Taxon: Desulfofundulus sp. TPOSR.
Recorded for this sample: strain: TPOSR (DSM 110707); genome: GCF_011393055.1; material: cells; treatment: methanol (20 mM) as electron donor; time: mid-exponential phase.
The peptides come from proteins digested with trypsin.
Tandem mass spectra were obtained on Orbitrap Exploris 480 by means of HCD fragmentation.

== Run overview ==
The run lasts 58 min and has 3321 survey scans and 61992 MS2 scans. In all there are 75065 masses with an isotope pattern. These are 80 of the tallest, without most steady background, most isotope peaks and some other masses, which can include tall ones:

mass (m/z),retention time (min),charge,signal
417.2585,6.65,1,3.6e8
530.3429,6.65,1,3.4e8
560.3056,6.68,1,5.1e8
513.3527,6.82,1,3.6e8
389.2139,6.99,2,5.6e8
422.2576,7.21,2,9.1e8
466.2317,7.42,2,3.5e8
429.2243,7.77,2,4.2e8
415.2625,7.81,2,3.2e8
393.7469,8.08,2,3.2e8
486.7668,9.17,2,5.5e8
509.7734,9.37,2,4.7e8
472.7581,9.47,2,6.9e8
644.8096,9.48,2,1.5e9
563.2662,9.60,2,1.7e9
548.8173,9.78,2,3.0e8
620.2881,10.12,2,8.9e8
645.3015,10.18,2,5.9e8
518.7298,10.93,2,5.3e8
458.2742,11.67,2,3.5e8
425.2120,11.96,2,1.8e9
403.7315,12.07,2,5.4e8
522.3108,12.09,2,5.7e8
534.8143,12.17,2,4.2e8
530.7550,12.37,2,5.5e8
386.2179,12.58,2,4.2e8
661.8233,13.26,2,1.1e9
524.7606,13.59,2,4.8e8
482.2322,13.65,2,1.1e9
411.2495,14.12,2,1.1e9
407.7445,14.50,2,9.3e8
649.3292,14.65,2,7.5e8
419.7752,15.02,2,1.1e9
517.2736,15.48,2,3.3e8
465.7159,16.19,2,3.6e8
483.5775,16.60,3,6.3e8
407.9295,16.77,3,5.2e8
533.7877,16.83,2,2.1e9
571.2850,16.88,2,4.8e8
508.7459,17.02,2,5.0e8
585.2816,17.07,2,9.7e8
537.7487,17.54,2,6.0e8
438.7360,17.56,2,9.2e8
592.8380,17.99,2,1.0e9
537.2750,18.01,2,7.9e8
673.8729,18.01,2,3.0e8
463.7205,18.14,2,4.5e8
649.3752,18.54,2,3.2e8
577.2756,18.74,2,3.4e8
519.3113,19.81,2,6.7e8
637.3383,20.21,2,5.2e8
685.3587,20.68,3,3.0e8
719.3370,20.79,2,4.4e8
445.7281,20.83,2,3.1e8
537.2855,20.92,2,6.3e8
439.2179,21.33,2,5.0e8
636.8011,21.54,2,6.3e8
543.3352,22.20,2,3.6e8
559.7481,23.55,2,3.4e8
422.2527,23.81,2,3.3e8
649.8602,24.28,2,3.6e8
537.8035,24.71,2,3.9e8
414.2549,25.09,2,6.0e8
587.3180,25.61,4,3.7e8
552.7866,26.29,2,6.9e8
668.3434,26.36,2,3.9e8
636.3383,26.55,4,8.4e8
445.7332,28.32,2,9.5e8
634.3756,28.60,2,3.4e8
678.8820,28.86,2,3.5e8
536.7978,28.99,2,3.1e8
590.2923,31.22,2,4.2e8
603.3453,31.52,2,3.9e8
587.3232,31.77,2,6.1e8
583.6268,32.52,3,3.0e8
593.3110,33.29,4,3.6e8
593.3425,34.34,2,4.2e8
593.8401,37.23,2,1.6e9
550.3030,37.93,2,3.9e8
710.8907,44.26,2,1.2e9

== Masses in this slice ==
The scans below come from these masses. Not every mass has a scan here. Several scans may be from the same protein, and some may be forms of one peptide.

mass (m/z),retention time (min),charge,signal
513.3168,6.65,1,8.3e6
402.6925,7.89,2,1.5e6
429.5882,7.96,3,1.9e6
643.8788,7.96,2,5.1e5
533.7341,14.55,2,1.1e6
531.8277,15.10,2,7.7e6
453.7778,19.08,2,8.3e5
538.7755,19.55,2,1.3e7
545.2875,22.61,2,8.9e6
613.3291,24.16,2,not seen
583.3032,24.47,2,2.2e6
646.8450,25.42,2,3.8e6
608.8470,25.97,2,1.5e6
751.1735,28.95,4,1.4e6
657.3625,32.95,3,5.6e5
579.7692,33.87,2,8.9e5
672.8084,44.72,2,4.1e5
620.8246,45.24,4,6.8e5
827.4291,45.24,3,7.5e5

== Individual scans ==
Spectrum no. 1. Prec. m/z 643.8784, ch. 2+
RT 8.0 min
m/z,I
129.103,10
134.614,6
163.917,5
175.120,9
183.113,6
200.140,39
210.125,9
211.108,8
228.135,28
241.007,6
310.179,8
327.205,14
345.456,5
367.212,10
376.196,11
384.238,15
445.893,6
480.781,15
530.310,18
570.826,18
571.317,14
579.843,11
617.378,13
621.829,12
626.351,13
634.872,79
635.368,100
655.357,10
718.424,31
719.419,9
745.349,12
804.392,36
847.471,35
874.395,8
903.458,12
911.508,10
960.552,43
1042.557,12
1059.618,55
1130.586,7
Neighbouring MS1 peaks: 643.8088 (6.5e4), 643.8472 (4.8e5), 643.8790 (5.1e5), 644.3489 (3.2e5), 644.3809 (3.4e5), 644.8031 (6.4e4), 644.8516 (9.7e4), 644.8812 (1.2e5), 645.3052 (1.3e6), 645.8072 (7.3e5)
Peptide: QVVLETGKERK
ID confidence: 99%
Protein: Uncharacterized 2Fe-2 and 4Fe-4S clusters-containing protein, contains DUF4445 domain (SAMN02745219_02136, A0A1M6HWW1, Desulfofundulus thermosubterraneus)
Fragment annotation:
| m/z | ion |
|---|---|
| 635.368 | p-NH3^2 |
| 634.872 | p-H2O^2 |
| 1059.618 | y(9) |
| 960.552 | y(8) |
| 200.140 | a(2) |
| 847.471 | y(7) |
| 718.424 | y(6) |
| 228.135 | b(2) |
| 530.310 | y(9)^2 |
| 570.826 | b(10)^2 |
| 480.781 | y(8)^2 |
| 327.205 | b(3) |
| 617.378 | y(5) |
| 579.843 | y(10)^2 |
| 129.103 | y(1)-H2O |
| 210.125 | b(2)-H2O |
| 211.108 | b(2)-NH3 |
| 310.179 | b(3)-NH3 |

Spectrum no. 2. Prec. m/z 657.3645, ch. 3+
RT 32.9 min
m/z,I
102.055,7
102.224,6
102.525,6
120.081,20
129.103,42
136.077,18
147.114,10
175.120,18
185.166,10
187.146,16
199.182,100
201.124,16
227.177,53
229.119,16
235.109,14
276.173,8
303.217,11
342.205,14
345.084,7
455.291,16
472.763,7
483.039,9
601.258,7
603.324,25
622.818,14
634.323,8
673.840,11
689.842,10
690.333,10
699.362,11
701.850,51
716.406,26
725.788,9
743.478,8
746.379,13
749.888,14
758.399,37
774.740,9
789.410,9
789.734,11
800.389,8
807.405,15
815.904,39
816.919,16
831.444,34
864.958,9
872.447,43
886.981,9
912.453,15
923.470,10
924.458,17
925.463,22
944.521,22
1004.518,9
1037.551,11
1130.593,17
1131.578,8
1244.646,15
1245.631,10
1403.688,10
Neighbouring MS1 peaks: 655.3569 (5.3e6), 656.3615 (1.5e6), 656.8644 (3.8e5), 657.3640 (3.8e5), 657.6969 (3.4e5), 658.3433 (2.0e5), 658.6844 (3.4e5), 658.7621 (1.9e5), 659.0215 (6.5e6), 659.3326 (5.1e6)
Peptide: LIIDIGTNGEIDLGNEKR
ID confidence: 90%
Protein: Uncharacterized 2Fe-2 and 4Fe-4S clusters-containing protein, contains DUF4445 domain (SAMN02745219_02136, A0A1M6HWW1, Desulfofundulus thermosubterraneus)
Fragment annotation:
| m/z | ion |
|---|---|
| 199.182 | a(2) |
| 227.177 | b(2) |
| 701.850 | y(13)^2 |
| 872.447 | y(16)^2 |
| 815.904 | y(15)^2 |
| 758.399 | y(14)^2 |
| 831.444 | y(7) |
| 716.406 | y(6) |
| 603.324 | y(5) |
| 944.521 | y(8) |
| 175.120 | y(1) |
| 1130.593 | y(10) |
| 455.291 | b(4) |
| 229.119 | internal ID |
| 201.124 | internal ID-CO |
| 1244.646 | y(11) |
| 807.405 | y(15)-NH3^2 |
| 342.205 | internal IID |
| 622.818 | y(11)^2 |
| 749.888 | y(14)-NH3^2 |
| 303.217 | y(2) |
| 102.055 | E immonium |
| 472.763 | y(8)^2 |

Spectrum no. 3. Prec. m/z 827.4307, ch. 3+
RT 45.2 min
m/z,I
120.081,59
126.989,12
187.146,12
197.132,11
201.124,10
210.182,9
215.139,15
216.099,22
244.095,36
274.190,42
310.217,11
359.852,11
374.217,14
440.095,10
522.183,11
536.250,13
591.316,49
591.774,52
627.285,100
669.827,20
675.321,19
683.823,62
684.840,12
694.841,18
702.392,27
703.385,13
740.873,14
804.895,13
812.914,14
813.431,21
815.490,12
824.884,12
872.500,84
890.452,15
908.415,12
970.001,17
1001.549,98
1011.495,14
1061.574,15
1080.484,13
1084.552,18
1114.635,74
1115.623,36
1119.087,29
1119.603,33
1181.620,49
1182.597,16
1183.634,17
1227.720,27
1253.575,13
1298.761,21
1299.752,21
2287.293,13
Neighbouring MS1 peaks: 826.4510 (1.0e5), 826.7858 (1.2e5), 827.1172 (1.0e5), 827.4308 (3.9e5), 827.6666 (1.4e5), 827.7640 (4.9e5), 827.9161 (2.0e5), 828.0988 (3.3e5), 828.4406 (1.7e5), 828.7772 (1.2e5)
Peptide: NEDGLEKMHQAIIEGLNTLAQR
ID confidence: 90%
Protein: Uncharacterized 2Fe-2 and 4Fe-4S clusters-containing protein, contains DUF4445 domain (SAMN02745219_02136, A0A1M6HWW1, Desulfofundulus thermosubterraneus)
Fragment annotation:
| m/z | ion |
|---|---|
| 627.285 | b(11)^2 |
| 1001.549 | y(9) |
| 872.500 | y(8) |
| 1114.635 | y(10) |
| 683.823 | b(12)^2 |
| 591.774 | b(10)^2 |
| 244.095 | b(2) |
| 1119.087 | y(20)^2 |
| 1227.720 | y(11) |
| 702.392 | y(6) |
| 216.099 | a(2) |
| 1298.761 | y(12) |
| 675.321 | b(12)-NH3^2 |
| 1183.634 | y(21)^2 |
| 215.139 | internal TL |
| 1061.574 | y(19)^2 |
| 374.217 | y(3) |
| 804.895 | b(14)^2 |
| 1253.575 | b(11) |
| 815.490 | y(7) |
| 824.884 | b(15)-NH3^2 |
| 187.146 | internal TL-CO |
| 197.132 | internal TL-H2O |

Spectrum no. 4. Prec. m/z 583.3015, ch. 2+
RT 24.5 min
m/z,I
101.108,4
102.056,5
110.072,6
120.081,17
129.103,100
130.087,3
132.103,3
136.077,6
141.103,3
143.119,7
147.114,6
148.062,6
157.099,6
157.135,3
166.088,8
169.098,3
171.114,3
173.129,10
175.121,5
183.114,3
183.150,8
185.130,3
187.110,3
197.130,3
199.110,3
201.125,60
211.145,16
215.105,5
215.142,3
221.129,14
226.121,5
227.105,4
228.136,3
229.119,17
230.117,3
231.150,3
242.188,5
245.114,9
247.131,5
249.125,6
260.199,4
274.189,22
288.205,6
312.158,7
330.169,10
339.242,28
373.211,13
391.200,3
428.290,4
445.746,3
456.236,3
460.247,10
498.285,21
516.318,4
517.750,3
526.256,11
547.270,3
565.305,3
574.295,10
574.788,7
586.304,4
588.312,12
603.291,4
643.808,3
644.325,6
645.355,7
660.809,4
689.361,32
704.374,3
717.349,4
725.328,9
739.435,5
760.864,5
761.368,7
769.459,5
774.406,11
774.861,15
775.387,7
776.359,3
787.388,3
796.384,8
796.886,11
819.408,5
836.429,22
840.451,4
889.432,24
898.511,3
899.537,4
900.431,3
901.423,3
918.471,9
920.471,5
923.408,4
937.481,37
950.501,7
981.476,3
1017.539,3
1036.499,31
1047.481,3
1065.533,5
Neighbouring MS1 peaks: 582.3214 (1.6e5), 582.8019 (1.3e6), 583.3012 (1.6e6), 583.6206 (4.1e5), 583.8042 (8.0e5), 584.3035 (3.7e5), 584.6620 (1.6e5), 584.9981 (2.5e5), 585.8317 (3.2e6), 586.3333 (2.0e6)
Peptide: DITFTQADVR
ID confidence: 95%
Protein: Uncharacterized 2Fe-2 and 4Fe-4S clusters-containing protein, contains DUF4445 domain (SAMN02745219_02136, A0A1M6HWW1, Desulfofundulus thermosubterraneus)
Fragment annotation:
| m/z | ion |
|---|---|
| 201.125 | a(2) |
| 937.481 | y(8) |
| 689.361 | y(6) |
| 274.189 | y(2) |
| 836.429 | y(7) |
| 229.119 | b(2) |
| 120.081 | F immonium |
| 588.312 | y(5) |
| 330.169 | b(3) |
| 574.295 | p-H2O^2 |
| 574.788 | p-NH3^2 |
| 312.158 | b(3)-H2O |
| 175.121 | y(1) |
| 819.408 | y(7)-NH3 |

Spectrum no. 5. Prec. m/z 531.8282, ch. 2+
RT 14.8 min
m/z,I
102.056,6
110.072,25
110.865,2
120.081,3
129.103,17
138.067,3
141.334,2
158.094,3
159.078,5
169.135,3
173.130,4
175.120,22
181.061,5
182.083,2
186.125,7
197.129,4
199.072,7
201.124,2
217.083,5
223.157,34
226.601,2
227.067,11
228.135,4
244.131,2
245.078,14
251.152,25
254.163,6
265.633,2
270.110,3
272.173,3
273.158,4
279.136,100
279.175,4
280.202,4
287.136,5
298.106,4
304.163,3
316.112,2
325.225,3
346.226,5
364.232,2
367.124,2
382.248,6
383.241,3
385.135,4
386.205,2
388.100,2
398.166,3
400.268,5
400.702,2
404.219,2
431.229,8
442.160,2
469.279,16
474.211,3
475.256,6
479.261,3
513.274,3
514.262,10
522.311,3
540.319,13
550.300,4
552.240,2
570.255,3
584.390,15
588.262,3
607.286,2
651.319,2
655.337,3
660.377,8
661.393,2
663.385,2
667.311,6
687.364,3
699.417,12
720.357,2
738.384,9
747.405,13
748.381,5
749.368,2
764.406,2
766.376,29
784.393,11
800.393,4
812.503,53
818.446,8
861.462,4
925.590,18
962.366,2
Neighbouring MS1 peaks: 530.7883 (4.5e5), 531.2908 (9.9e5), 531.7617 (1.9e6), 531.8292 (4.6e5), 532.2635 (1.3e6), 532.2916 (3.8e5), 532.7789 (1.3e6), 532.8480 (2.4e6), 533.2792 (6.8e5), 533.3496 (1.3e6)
Peptide: HILDAIPKR
ID confidence: 99%
Protein: Uncharacterized 2Fe-2 and 4Fe-4S clusters-containing protein, contains DUF4445 domain (SAMN02745219_02136, A0A1M6HWW1, Desulfofundulus thermosubterraneus)
Fragment annotation:
| m/z | ion |
|---|---|
| 812.503 | y(7) |
| 223.157 | a(2) |
| 251.152 | b(2) |
| 110.072 | H immonium |
| 175.120 | y(1) |
| 925.590 | y(8) |
| 584.390 | y(5) |
| 699.417 | y(6) |
| 400.268 | y(3) |
| 346.226 | b(3)-H2O |
| 550.300 | b(5) |
| 383.241 | y(3)-NH3 |
| 479.261 | b(4) |
| 158.094 | y(1)-NH3 |
| 663.385 | b(6) |
| 364.232 | b(3) |

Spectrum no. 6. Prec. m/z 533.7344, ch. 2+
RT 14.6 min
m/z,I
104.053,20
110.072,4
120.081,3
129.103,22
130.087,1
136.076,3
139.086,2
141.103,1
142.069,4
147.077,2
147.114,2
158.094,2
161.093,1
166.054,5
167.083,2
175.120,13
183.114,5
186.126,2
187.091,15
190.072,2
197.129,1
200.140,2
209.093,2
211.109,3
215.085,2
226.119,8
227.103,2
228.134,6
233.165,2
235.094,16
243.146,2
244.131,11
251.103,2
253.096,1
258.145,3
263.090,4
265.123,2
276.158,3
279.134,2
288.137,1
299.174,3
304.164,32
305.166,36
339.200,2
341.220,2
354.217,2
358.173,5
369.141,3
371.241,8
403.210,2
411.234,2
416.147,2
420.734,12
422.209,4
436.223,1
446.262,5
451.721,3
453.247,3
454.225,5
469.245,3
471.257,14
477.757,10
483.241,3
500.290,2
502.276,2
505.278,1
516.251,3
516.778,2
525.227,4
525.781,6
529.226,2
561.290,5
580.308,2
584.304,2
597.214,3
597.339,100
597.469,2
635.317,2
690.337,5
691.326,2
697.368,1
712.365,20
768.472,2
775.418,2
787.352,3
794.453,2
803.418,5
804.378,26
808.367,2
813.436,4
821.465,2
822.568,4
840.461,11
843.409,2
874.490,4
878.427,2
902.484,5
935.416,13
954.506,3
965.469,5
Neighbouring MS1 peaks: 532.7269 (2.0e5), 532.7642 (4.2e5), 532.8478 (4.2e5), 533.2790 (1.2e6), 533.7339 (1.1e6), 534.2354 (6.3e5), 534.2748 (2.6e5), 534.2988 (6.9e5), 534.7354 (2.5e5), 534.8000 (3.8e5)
Peptide: MMNEDGLEK
ID confidence: 98%
Protein: Uncharacterized 2Fe-2 and 4Fe-4S clusters-containing protein, contains DUF4445 domain (SAMN02745219_02136, A0A1M6HWW1, Desulfofundulus thermosubterraneus)
Fragment annotation:
| m/z | ion |
|---|---|
| 804.378 | y(7) |
| 129.103 | y(1)-H2O |
| 104.053 | M immonium |
| 235.094 | a(2) |
| 935.416 | y(8) |
| 446.262 | y(4) |
| 690.337 | y(6) |
| 561.290 | y(5) |
| 525.227 | p-NH3^2 |
| 263.090 | b(2) |
| 258.145 | y(2)-H2O |
| 276.158 | y(2) |
| 787.352 | y(7)-NH3 |
| 147.114 | y(1) |
| 130.087 | y(1)-NH3 |

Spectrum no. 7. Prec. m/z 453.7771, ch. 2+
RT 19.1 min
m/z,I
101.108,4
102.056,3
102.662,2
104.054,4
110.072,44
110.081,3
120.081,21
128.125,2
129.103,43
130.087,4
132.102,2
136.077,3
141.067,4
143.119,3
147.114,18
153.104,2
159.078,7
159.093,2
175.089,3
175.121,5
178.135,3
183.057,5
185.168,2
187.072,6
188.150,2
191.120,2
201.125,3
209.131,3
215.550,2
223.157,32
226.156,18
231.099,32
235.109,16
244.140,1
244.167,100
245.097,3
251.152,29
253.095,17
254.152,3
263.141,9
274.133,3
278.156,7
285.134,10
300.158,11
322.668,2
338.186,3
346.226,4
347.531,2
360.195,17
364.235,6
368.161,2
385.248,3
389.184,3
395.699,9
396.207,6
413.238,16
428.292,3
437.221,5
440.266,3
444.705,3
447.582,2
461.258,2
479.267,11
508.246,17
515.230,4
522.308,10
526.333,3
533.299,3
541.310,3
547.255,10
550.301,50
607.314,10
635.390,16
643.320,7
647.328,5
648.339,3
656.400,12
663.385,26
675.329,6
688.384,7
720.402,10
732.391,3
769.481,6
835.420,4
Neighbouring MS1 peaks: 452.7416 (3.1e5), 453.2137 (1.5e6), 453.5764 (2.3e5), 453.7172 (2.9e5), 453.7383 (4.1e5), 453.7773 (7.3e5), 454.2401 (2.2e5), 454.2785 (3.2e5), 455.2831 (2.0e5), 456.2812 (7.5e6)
Relative to scan 5, the neutral mass is about 156.10 Da lighter. The peaks in common include scan 5's b(2), b(3), b(4), b(5) and b(6). Shifted by that mass: scan 5's y(3) to 244.167 (y(2) here), y(5) to 428.292 (y(4) here), y(7) to 656.400 (y(6) here), y(8) to 769.481 (y(7) here).
Peptide: HILDAIPK
ID confidence: 99%
Protein: Uncharacterized 2Fe-2 and 4Fe-4S clusters-containing protein, contains DUF4445 domain (SAMN02745219_02136, A0A1M6HWW1, Desulfofundulus thermosubterraneus)
Fragment annotation:
| m/z | ion |
|---|---|
| 244.167 | y(2) |
| 550.301 | b(5) |
| 110.072 | H immonium |
| 129.103 | y(1)-H2O |
| 223.157 | a(2) |
| 251.152 | b(2) |
| 663.385 | b(6) |
| 147.114 | y(1) |
| 226.156 | y(2)-H2O |
| 635.390 | a(6) |
| 656.400 | y(6) |
| 300.158 | internal LDA |
| 479.267 | b(4) |
| 522.308 | a(5) |
| 159.078 | internal DA-CO |
| 769.481 | y(7) |
| 364.235 | b(3) |
| 187.072 | internal DA |
| 101.108 | K immonium |
| 346.226 | b(3)-H2O |
| 130.087 | y(1)-NH3 |
| 428.292 | y(4) |
| 385.248 | y(7)^2 |
| 461.258 | b(4)-H2O |

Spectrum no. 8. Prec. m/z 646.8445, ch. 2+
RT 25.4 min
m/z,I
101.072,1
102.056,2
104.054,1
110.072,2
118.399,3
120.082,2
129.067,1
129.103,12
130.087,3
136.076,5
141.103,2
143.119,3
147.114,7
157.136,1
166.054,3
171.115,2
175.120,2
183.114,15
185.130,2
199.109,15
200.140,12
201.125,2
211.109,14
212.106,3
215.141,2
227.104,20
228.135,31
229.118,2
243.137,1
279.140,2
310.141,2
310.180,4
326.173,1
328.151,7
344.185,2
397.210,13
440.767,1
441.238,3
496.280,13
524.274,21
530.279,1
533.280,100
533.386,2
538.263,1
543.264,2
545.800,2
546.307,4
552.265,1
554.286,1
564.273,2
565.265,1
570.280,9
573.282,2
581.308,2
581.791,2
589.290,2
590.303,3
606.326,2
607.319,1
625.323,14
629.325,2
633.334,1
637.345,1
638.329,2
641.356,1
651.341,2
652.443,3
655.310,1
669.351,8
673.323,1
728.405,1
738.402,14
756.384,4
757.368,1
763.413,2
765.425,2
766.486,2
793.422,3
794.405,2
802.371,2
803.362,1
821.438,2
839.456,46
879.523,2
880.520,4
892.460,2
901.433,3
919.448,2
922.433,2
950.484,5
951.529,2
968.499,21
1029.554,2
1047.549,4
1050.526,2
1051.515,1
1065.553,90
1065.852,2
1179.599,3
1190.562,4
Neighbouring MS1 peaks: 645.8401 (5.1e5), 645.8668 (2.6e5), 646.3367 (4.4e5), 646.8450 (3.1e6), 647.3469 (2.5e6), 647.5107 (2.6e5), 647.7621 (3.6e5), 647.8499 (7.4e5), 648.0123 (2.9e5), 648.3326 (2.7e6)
Peptide: INPETLEVSYK
ID confidence: 99%
Protein: Uncharacterized 2Fe-2 and 4Fe-4S clusters-containing protein, contains DUF4445 domain (SAMN02745219_02136, A0A1M6HWW1, Desulfofundulus thermosubterraneus)
Fragment annotation:
| m/z | ion |
|---|---|
| 533.280 | y(9)^2 |
| 1065.553 | y(9) |
| 839.456 | y(7) |
| 228.135 | b(2) |
| 968.499 | y(8) |
| 524.274 | y(9)-H2O^2 |
| 227.104 | internal PE |
| 199.109 | internal PE-CO |
| 738.402 | y(6) |
| 211.109 | b(2)-NH3 |
| 625.323 | y(5) |
| 397.210 | y(3) |
| 496.280 | y(4) |
| 129.103 | y(1)-H2O |
| 200.140 | a(2) |
| 570.280 | internal PETLE |
| 669.351 | internal PETLEV |
| 147.114 | y(1) |
| 328.151 | internal PET |
| 136.076 | Y immonium |
| 950.484 | y(8)-H2O |
| 310.180 | y(2) |
| 1047.549 | y(9)-H2O |
| 212.106 | internal NP |
| 130.087 | y(1)-NH3 |
| 590.303 | y(10)^2 |
| 441.238 | internal PETL |
| 1179.599 | y(10) |
| 102.056 | E immonium |
| 310.141 | internal PET-H2O |
| 229.118 | internal EV |
| 215.141 | internal TL |
| 821.438 | y(7)-H2O |
| 638.329 | p-NH3^2 |
| 651.341 | b(6)-NH3 |
| 581.791 | y(10)-NH3^2 |
| 201.125 | internal EV-CO |
| 344.185 | internal ETL |
| 243.137 | internal LE |
| 326.173 | internal ETL-H2O |

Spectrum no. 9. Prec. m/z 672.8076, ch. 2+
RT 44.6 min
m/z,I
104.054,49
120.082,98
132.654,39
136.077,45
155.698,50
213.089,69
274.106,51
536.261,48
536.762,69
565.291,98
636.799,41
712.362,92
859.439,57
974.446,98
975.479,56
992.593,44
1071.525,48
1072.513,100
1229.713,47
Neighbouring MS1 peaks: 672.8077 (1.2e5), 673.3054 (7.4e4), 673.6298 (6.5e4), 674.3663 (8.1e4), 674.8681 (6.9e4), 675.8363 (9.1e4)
Peptide: TGDPDFFFGRW
ID confidence: 99%
Protein: Peptide/nickel transport system substrate-binding protein (SAMN02745219_00745, A0A1M6CT31, Desulfofundulus thermosubterraneus)
Fragment annotation:
| m/z | ion |
|---|---|
| 120.082 | F immonium |
| 974.446 | y(7) |
| 565.291 | y(4) |
| 712.362 | y(5) |
| 213.089 | internal DP |
| 859.439 | y(6) |
| 274.106 | b(3) |
| 536.261 | y(8)^2 |
| 1071.525 | y(8) |

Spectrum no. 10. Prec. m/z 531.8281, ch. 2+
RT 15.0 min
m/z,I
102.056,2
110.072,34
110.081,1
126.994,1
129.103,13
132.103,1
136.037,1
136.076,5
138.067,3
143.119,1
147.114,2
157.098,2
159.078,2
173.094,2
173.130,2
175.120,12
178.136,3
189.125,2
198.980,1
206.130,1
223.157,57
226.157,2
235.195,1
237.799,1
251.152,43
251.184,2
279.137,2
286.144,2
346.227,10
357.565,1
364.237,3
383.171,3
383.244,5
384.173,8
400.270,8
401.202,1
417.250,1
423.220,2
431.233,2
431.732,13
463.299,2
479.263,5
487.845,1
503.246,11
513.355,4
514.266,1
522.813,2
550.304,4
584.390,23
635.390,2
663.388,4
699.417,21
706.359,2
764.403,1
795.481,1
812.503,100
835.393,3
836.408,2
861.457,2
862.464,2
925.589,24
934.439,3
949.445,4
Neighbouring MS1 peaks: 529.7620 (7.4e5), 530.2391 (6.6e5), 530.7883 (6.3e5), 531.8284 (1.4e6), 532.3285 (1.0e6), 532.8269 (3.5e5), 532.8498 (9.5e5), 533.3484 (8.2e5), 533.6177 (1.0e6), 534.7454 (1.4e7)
The same precursor as scan 5 and at about the same time. Shared peaks include scan 5's b(5), b(6), y(1), y(3), y(5), y(6), y(7) and y(8).
Peptide: HILDAIPKR
ID confidence: 99%
Protein: Uncharacterized 2Fe-2 and 4Fe-4S clusters-containing protein, contains DUF4445 domain (SAMN02745219_02136, A0A1M6HWW1, Desulfofundulus thermosubterraneus)
Fragment annotation:
| m/z | ion |
|---|---|
| 812.503 | y(7) |
| 223.157 | a(2) |
| 251.152 | b(2) |
| 110.072 | H immonium |
| 925.589 | y(8) |
| 584.390 | y(5) |
| 699.417 | y(6) |
| 175.120 | y(1) |
| 346.227 | b(3)-H2O |
| 400.270 | y(3) |
| 479.263 | b(4) |
| 383.244 | y(3)-NH3 |
| 663.388 | b(6) |
| 550.304 | b(5) |
| 513.355 | y(4) |
| 364.237 | b(3) |
| 226.157 | internal PK |
| 463.299 | y(8)^2 |
| 635.390 | a(6) |
| 795.481 | y(7)-NH3 |

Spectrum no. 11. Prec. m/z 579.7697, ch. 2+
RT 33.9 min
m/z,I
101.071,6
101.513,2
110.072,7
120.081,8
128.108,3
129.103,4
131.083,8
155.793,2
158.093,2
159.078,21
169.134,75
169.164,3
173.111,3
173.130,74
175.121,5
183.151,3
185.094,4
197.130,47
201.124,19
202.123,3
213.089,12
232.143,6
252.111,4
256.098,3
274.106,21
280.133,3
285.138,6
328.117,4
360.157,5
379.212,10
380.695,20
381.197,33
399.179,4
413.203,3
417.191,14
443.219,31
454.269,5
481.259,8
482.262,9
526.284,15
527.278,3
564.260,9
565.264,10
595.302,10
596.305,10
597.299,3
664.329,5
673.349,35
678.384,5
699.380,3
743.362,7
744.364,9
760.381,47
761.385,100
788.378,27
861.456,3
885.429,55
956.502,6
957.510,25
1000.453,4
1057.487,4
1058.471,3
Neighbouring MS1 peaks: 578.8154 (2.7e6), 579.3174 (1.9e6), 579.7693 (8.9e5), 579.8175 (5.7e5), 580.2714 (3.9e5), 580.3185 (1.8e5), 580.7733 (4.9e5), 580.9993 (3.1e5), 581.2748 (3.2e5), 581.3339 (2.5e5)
Relative to scan 9, this peptide measures about 186.08 Da lighter. Shared peaks include that scan's b(3). Moved by the same mass: scan 9's y(4) to 379.212 (y(3) here), y(5) to 526.284 (y(4) here), y(6) to 673.349 (y(5) here), y(7) to 788.378 (y(6) here), y(8) to 885.429 (y(7) here).
Peptide: TGDPDFFFGR
ID confidence: 99%
Protein: Peptide/nickel transport system substrate-binding protein (SAMN02745219_00745, A0A1M6CT31, Desulfofundulus thermosubterraneus)
Fragment annotation:
| m/z | ion |
|---|---|
| 885.429 | y(7) |
| 673.349 | y(5) |
| 443.219 | y(7)^2 |
| 788.378 | y(6) |
| 159.078 | b(2) |
| 274.106 | b(3) |
| 526.284 | y(4) |
| 379.212 | y(3) |
| 120.081 | F immonium |
| 131.083 | a(2) |
| 232.143 | y(2) |
| 360.157 | internal PDF |
| 175.121 | y(1) |
| 1000.453 | y(8) |
| 328.117 | internal DPD |
| 1057.487 | y(9) |
| 256.098 | b(3)-H2O |
| 158.093 | y(1)-NH3 |

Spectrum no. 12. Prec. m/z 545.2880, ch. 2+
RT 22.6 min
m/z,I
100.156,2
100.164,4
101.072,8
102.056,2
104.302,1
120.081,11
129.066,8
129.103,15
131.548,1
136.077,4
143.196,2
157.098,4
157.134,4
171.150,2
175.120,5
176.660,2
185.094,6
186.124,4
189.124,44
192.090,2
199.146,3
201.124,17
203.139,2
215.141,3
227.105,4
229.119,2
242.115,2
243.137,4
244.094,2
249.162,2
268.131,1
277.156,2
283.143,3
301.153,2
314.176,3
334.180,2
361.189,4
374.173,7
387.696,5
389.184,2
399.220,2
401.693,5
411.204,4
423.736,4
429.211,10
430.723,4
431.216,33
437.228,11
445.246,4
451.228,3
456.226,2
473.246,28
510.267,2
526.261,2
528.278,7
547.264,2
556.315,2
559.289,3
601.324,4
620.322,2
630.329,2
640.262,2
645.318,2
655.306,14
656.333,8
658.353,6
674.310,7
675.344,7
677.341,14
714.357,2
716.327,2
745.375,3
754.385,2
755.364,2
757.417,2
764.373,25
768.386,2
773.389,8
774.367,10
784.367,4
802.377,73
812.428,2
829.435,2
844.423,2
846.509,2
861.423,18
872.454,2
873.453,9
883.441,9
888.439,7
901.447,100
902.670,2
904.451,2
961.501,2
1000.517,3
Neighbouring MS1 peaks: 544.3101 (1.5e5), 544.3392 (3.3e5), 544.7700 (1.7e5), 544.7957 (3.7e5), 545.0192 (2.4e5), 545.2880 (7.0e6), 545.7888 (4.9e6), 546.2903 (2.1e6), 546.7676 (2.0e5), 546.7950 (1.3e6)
Peptide: GADGKPEFVVA
ID confidence: 99%
Protein: Uncharacterized 2Fe-2 and 4Fe-4S clusters-containing protein, contains DUF4445 domain (SAMN02745219_02136, A0A1M6HWW1, Desulfofundulus thermosubterraneus)
Fragment annotation:
| m/z | ion |
|---|---|
| 901.447 | b(9) |
| 802.377 | b(8) |
| 189.124 | y(2) |
| 473.246 | internal PEFV |
| 655.306 | b(7) |
| 120.081 | F immonium |
| 429.211 | b(5) |
| 873.453 | a(9) |
| 883.441 | b(9)-H2O |
| 129.066 | b(2) |
| 101.072 | a(2) |
| 374.173 | internal PEF |
| 401.693 | b(8)^2 |
| 784.367 | b(8)-H2O |
| 186.124 | internal GK |
| 227.105 | internal PE |
| 411.204 | b(5)-H2O |
| 451.228 | b(9)^2 |
| 1000.517 | b(10) |
| 199.146 | internal VV |
| 961.501 | y(9) |
| 301.153 | internal DGK |
| 244.094 | b(3) |
| 171.150 | internal VV-CO |
| 526.261 | b(6) |
| 102.056 | E immonium |

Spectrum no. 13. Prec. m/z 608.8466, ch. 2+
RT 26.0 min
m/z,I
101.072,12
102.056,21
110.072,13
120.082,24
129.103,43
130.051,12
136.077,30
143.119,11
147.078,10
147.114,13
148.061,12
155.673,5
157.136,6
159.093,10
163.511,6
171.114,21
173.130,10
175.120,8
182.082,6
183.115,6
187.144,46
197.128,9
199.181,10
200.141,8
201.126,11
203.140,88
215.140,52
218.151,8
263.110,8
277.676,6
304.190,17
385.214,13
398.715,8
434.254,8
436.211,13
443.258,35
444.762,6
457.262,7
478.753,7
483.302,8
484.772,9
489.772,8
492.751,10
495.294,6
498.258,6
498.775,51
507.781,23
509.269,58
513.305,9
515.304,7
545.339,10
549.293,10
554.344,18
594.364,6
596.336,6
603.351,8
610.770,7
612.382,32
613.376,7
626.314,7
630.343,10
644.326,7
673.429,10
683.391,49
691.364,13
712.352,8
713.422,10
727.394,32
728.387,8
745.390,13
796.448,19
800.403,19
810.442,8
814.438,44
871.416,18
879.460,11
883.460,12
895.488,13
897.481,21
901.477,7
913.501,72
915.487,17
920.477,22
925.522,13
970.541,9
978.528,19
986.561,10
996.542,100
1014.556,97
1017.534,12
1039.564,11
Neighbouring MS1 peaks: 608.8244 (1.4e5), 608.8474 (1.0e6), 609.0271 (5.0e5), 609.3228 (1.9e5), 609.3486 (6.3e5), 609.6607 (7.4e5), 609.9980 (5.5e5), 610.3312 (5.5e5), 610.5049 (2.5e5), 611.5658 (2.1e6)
Peptide: LGVDKVDSVTLA
ID confidence: 99%
Protein: Uncharacterized 2Fe-2 and 4Fe-4S clusters-containing protein, contains DUF4445 domain (SAMN02745219_02136, A0A1M6HWW1, Desulfofundulus thermosubterraneus)
Fragment annotation:
| m/z | ion |
|---|---|
| 996.542 | b(10)-H2O |
| 1014.556 | b(10) |
| 203.140 | y(2) |
| 913.501 | b(9) |
| 498.775 | b(10)-H2O^2 |
| 814.438 | b(8) |
| 612.382 | b(6) |
| 727.394 | b(7) |
| 507.781 | b(10)^2 |
| 171.114 | b(2) |
| 304.190 | y(3) |
| 385.214 | b(4) |
| 895.488 | b(9)-H2O |
| 143.119 | a(2) |
| 986.561 | a(10) |
| 513.305 | b(5) |
| 398.715 | b(8)-H2O^2 |
| 457.262 | b(9)^2 |
| 594.364 | b(6)-H2O |
| 495.294 | b(5)-H2O |

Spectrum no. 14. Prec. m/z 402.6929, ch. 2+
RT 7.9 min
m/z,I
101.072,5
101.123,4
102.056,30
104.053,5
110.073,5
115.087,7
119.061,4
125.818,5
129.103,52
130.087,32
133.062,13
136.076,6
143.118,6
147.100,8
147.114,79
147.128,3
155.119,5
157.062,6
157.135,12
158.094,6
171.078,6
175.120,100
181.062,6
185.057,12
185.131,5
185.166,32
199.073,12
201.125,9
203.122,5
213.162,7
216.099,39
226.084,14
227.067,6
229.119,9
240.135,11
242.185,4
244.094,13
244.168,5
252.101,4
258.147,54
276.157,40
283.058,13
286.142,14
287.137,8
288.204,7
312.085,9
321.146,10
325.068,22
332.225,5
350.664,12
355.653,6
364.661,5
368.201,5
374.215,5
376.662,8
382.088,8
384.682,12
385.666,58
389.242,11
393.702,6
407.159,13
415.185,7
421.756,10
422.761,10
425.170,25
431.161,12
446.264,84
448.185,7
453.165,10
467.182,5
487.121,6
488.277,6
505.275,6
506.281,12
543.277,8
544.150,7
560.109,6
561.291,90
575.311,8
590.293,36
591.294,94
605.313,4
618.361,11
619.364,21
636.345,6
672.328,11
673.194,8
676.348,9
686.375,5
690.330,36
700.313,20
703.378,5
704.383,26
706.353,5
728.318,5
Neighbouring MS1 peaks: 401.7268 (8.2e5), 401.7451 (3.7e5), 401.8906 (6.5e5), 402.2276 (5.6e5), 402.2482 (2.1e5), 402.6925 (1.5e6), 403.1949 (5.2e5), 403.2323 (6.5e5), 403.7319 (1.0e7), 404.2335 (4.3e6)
Compared with scan 6, this peptide measures about 262.08 Da lighter. Recurring here: that scan's y(1), y(2), y(4), y(5) and y(6).
Peptide: NEDGLEK
ID confidence: 99%
Protein: Uncharacterized 2Fe-2 and 4Fe-4S clusters-containing protein, contains DUF4445 domain (SAMN02745219_02136, A0A1M6HWW1, Desulfofundulus thermosubterraneus)
Fragment annotation:
| m/z | ion |
|---|---|
| 561.291 | y(5) |
| 446.264 | y(4) |
| 147.114 | y(1) |
| 258.147 | y(2)-H2O |
| 129.103 | y(1)-H2O |
| 276.157 | y(2) |
| 216.099 | a(2) |
| 690.330 | y(6) |
| 130.087 | y(1)-NH3 |
| 102.056 | E immonium |
| 226.084 | b(2)-H2O |
| 286.142 | internal DGL |
| 244.094 | b(2) |
| 389.242 | y(3) |
| 672.328 | y(6)-H2O |
| 543.277 | y(5)-H2O |
| 415.185 | internal EDGL |
| 227.067 | b(2)-NH3 |

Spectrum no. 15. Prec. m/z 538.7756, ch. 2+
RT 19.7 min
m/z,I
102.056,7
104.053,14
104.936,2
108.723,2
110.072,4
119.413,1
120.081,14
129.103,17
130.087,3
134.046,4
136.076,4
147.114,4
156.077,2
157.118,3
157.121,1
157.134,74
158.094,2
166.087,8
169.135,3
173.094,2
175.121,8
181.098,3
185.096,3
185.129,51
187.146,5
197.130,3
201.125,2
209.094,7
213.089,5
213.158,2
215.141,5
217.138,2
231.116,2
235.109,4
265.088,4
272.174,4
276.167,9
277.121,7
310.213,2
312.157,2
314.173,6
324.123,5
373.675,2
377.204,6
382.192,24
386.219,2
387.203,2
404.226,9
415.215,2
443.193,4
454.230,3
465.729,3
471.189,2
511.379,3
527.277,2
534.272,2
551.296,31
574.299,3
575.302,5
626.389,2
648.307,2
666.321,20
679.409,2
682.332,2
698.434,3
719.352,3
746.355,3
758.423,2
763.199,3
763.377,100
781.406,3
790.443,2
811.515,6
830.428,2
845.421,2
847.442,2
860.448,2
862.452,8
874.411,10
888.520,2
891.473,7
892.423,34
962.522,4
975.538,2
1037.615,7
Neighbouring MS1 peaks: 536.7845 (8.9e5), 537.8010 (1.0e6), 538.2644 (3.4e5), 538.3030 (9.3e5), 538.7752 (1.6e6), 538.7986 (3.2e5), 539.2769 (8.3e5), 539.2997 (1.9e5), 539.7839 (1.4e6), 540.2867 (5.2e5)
Peptide: AIEPDFQTR
ID confidence: 99%
Protein: Uncharacterized 2Fe-2 and 4Fe-4S clusters-containing protein, contains DUF4445 domain (SAMN02745219_02136, A0A1M6HWW1, Desulfofundulus thermosubterraneus)
Fragment annotation:
| m/z | ion |
|---|---|
| 763.377 | y(6) |
| 157.134 | a(2) |
| 185.129 | b(2) |
| 892.423 | y(7) |
| 551.296 | y(4) |
| 382.192 | y(6)^2 |
| 666.321 | y(5) |
| 120.081 | F immonium |
| 874.411 | y(7)-H2O |
| 404.226 | y(3) |
| 276.167 | y(2) |
| 175.121 | y(1) |
| 102.056 | E immonium |
| 314.173 | b(3) |
| 213.089 | internal PD |
| 746.355 | y(6)-NH3 |
| 534.272 | y(4)-NH3 |
| 648.307 | y(5)-H2O |
| 158.094 | y(1)-NH3 |
| 373.675 | y(6)-NH3^2 |
| 387.203 | y(3)-NH3 |
| 386.219 | y(3)-H2O |

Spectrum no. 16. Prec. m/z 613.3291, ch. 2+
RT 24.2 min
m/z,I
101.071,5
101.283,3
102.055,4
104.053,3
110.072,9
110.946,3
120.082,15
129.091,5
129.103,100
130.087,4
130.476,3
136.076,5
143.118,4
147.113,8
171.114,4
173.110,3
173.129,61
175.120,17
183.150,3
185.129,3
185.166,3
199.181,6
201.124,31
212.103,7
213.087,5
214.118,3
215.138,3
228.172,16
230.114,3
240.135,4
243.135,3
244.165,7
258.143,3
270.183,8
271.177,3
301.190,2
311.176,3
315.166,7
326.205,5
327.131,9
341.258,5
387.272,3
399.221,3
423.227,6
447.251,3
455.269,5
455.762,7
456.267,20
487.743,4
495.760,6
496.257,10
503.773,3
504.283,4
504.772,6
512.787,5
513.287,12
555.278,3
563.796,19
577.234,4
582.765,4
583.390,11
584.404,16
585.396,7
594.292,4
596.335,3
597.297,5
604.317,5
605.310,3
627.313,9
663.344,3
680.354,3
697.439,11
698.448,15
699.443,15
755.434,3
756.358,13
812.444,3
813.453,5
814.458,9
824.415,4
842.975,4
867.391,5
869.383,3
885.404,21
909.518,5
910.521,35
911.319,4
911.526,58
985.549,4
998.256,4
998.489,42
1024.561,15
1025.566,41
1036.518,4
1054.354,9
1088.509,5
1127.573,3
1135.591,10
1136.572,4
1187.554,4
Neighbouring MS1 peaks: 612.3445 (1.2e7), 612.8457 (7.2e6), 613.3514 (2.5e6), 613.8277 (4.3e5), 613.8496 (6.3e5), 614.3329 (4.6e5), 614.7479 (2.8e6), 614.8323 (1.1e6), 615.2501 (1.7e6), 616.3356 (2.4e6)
Peptide: VKIEEGFFEK
ID confidence: 99%
Protein: Uncharacterized 2Fe-2 and 4Fe-4S clusters-containing protein, contains DUF4445 domain (SAMN02745219_02136, A0A1M6HWW1, Desulfofundulus thermosubterraneus)
Fragment annotation:
| m/z | ion |
|---|---|
| 129.103 | y(1)-H2O |
| 998.489 | y(8) |
| 885.404 | y(7) |
| 563.796 | y(9)^2 |
| 228.172 | b(2) |
| 120.082 | F immonium |
| 756.358 | y(6) |
| 627.313 | y(5) |
| 147.113 | y(1) |
| 423.227 | y(3) |
| 341.258 | b(3) |
| 867.391 | y(7)-H2O |
| 604.317 | p-H2O^2 |
| 102.055 | E immonium |
| 130.087 | y(1)-NH3 |
| 555.278 | y(9)-NH3^2 |
| 258.143 | y(2)-H2O |

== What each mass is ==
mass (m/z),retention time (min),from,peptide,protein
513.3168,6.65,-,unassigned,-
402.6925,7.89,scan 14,NEDGLEK,"Uncharacterized 2Fe-2 and 4Fe-4S clusters-containing protein, contains DUF4445 domain (A0A1M6HWW1)"
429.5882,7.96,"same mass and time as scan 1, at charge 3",QVVLETGKERK,"Uncharacterized 2Fe-2 and 4Fe-4S clusters-containing protein, contains DUF4445 domain (A0A1M6HWW1)"
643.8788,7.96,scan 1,QVVLETGKERK,"Uncharacterized 2Fe-2 and 4Fe-4S clusters-containing protein, contains DUF4445 domain (A0A1M6HWW1)"
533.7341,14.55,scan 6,MMNEDGLEK,"Uncharacterized 2Fe-2 and 4Fe-4S clusters-containing protein, contains DUF4445 domain (A0A1M6HWW1)"
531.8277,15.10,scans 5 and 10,HILDAIPKR,"Uncharacterized 2Fe-2 and 4Fe-4S clusters-containing protein, contains DUF4445 domain (A0A1M6HWW1)"
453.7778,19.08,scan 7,HILDAIPK,"Uncharacterized 2Fe-2 and 4Fe-4S clusters-containing protein, contains DUF4445 domain (A0A1M6HWW1)"
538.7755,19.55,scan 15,AIEPDFQTR,"Uncharacterized 2Fe-2 and 4Fe-4S clusters-containing protein, contains DUF4445 domain (A0A1M6HWW1)"
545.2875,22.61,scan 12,GADGKPEFVVA,"Uncharacterized 2Fe-2 and 4Fe-4S clusters-containing protein, contains DUF4445 domain (A0A1M6HWW1)"
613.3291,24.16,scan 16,VKIEEGFFEK,"Uncharacterized 2Fe-2 and 4Fe-4S clusters-containing protein, contains DUF4445 domain (A0A1M6HWW1)"
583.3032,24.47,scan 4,DITFTQADVR,"Uncharacterized 2Fe-2 and 4Fe-4S clusters-containing protein, contains DUF4445 domain (A0A1M6HWW1)"
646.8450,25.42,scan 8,INPETLEVSYK,"Uncharacterized 2Fe-2 and 4Fe-4S clusters-containing protein, contains DUF4445 domain (A0A1M6HWW1)"
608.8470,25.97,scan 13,LGVDKVDSVTLA,"Uncharacterized 2Fe-2 and 4Fe-4S clusters-containing protein, contains DUF4445 domain (A0A1M6HWW1)"
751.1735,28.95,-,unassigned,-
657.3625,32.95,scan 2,LIIDIGTNGEIDLGNEKR,"Uncharacterized 2Fe-2 and 4Fe-4S clusters-containing protein, contains DUF4445 domain (A0A1M6HWW1)"
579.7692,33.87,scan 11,TGDPDFFFGR,Peptide/nickel transport system substrate-binding protein (A0A1M6CT31)
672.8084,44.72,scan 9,TGDPDFFFGRW,Peptide/nickel transport system substrate-binding protein (A0A1M6CT31)
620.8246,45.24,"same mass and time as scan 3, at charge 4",NEDGLEKMHQAIIEGLNTLAQR,"Uncharacterized 2Fe-2 and 4Fe-4S clusters-containing protein, contains DUF4445 domain (A0A1M6HWW1)"
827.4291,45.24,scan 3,NEDGLEKMHQAIIEGLNTLAQR,"Uncharacterized 2Fe-2 and 4Fe-4S clusters-containing protein, contains DUF4445 domain (A0A1M6HWW1)"

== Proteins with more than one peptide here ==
- Scans 1, 2, 3, 4, 5, 6, 7, 8, 10, 12, 13, 14, 15 and 16: 13 peptides of Uncharacterized 2Fe-2 and 4Fe-4S clusters-containing protein, contains DUF4445 domain (SAMN02745219_02136, A0A1M6HWW1, Desulfofundulus thermosubterraneus). These scans cover residues 48-57, 112-122, 256-279, 376-393, 426-436, 491-501, 511-520, 540-551, 614-622 and 641-649 of its 649 residues.
- Scans 9 and 11: 2 peptides of Peptide/nickel transport system substrate-binding protein (SAMN02745219_00745, A0A1M6CT31, Desulfofundulus thermosubterraneus). These scans cover residues 2-12 of its 100 residues.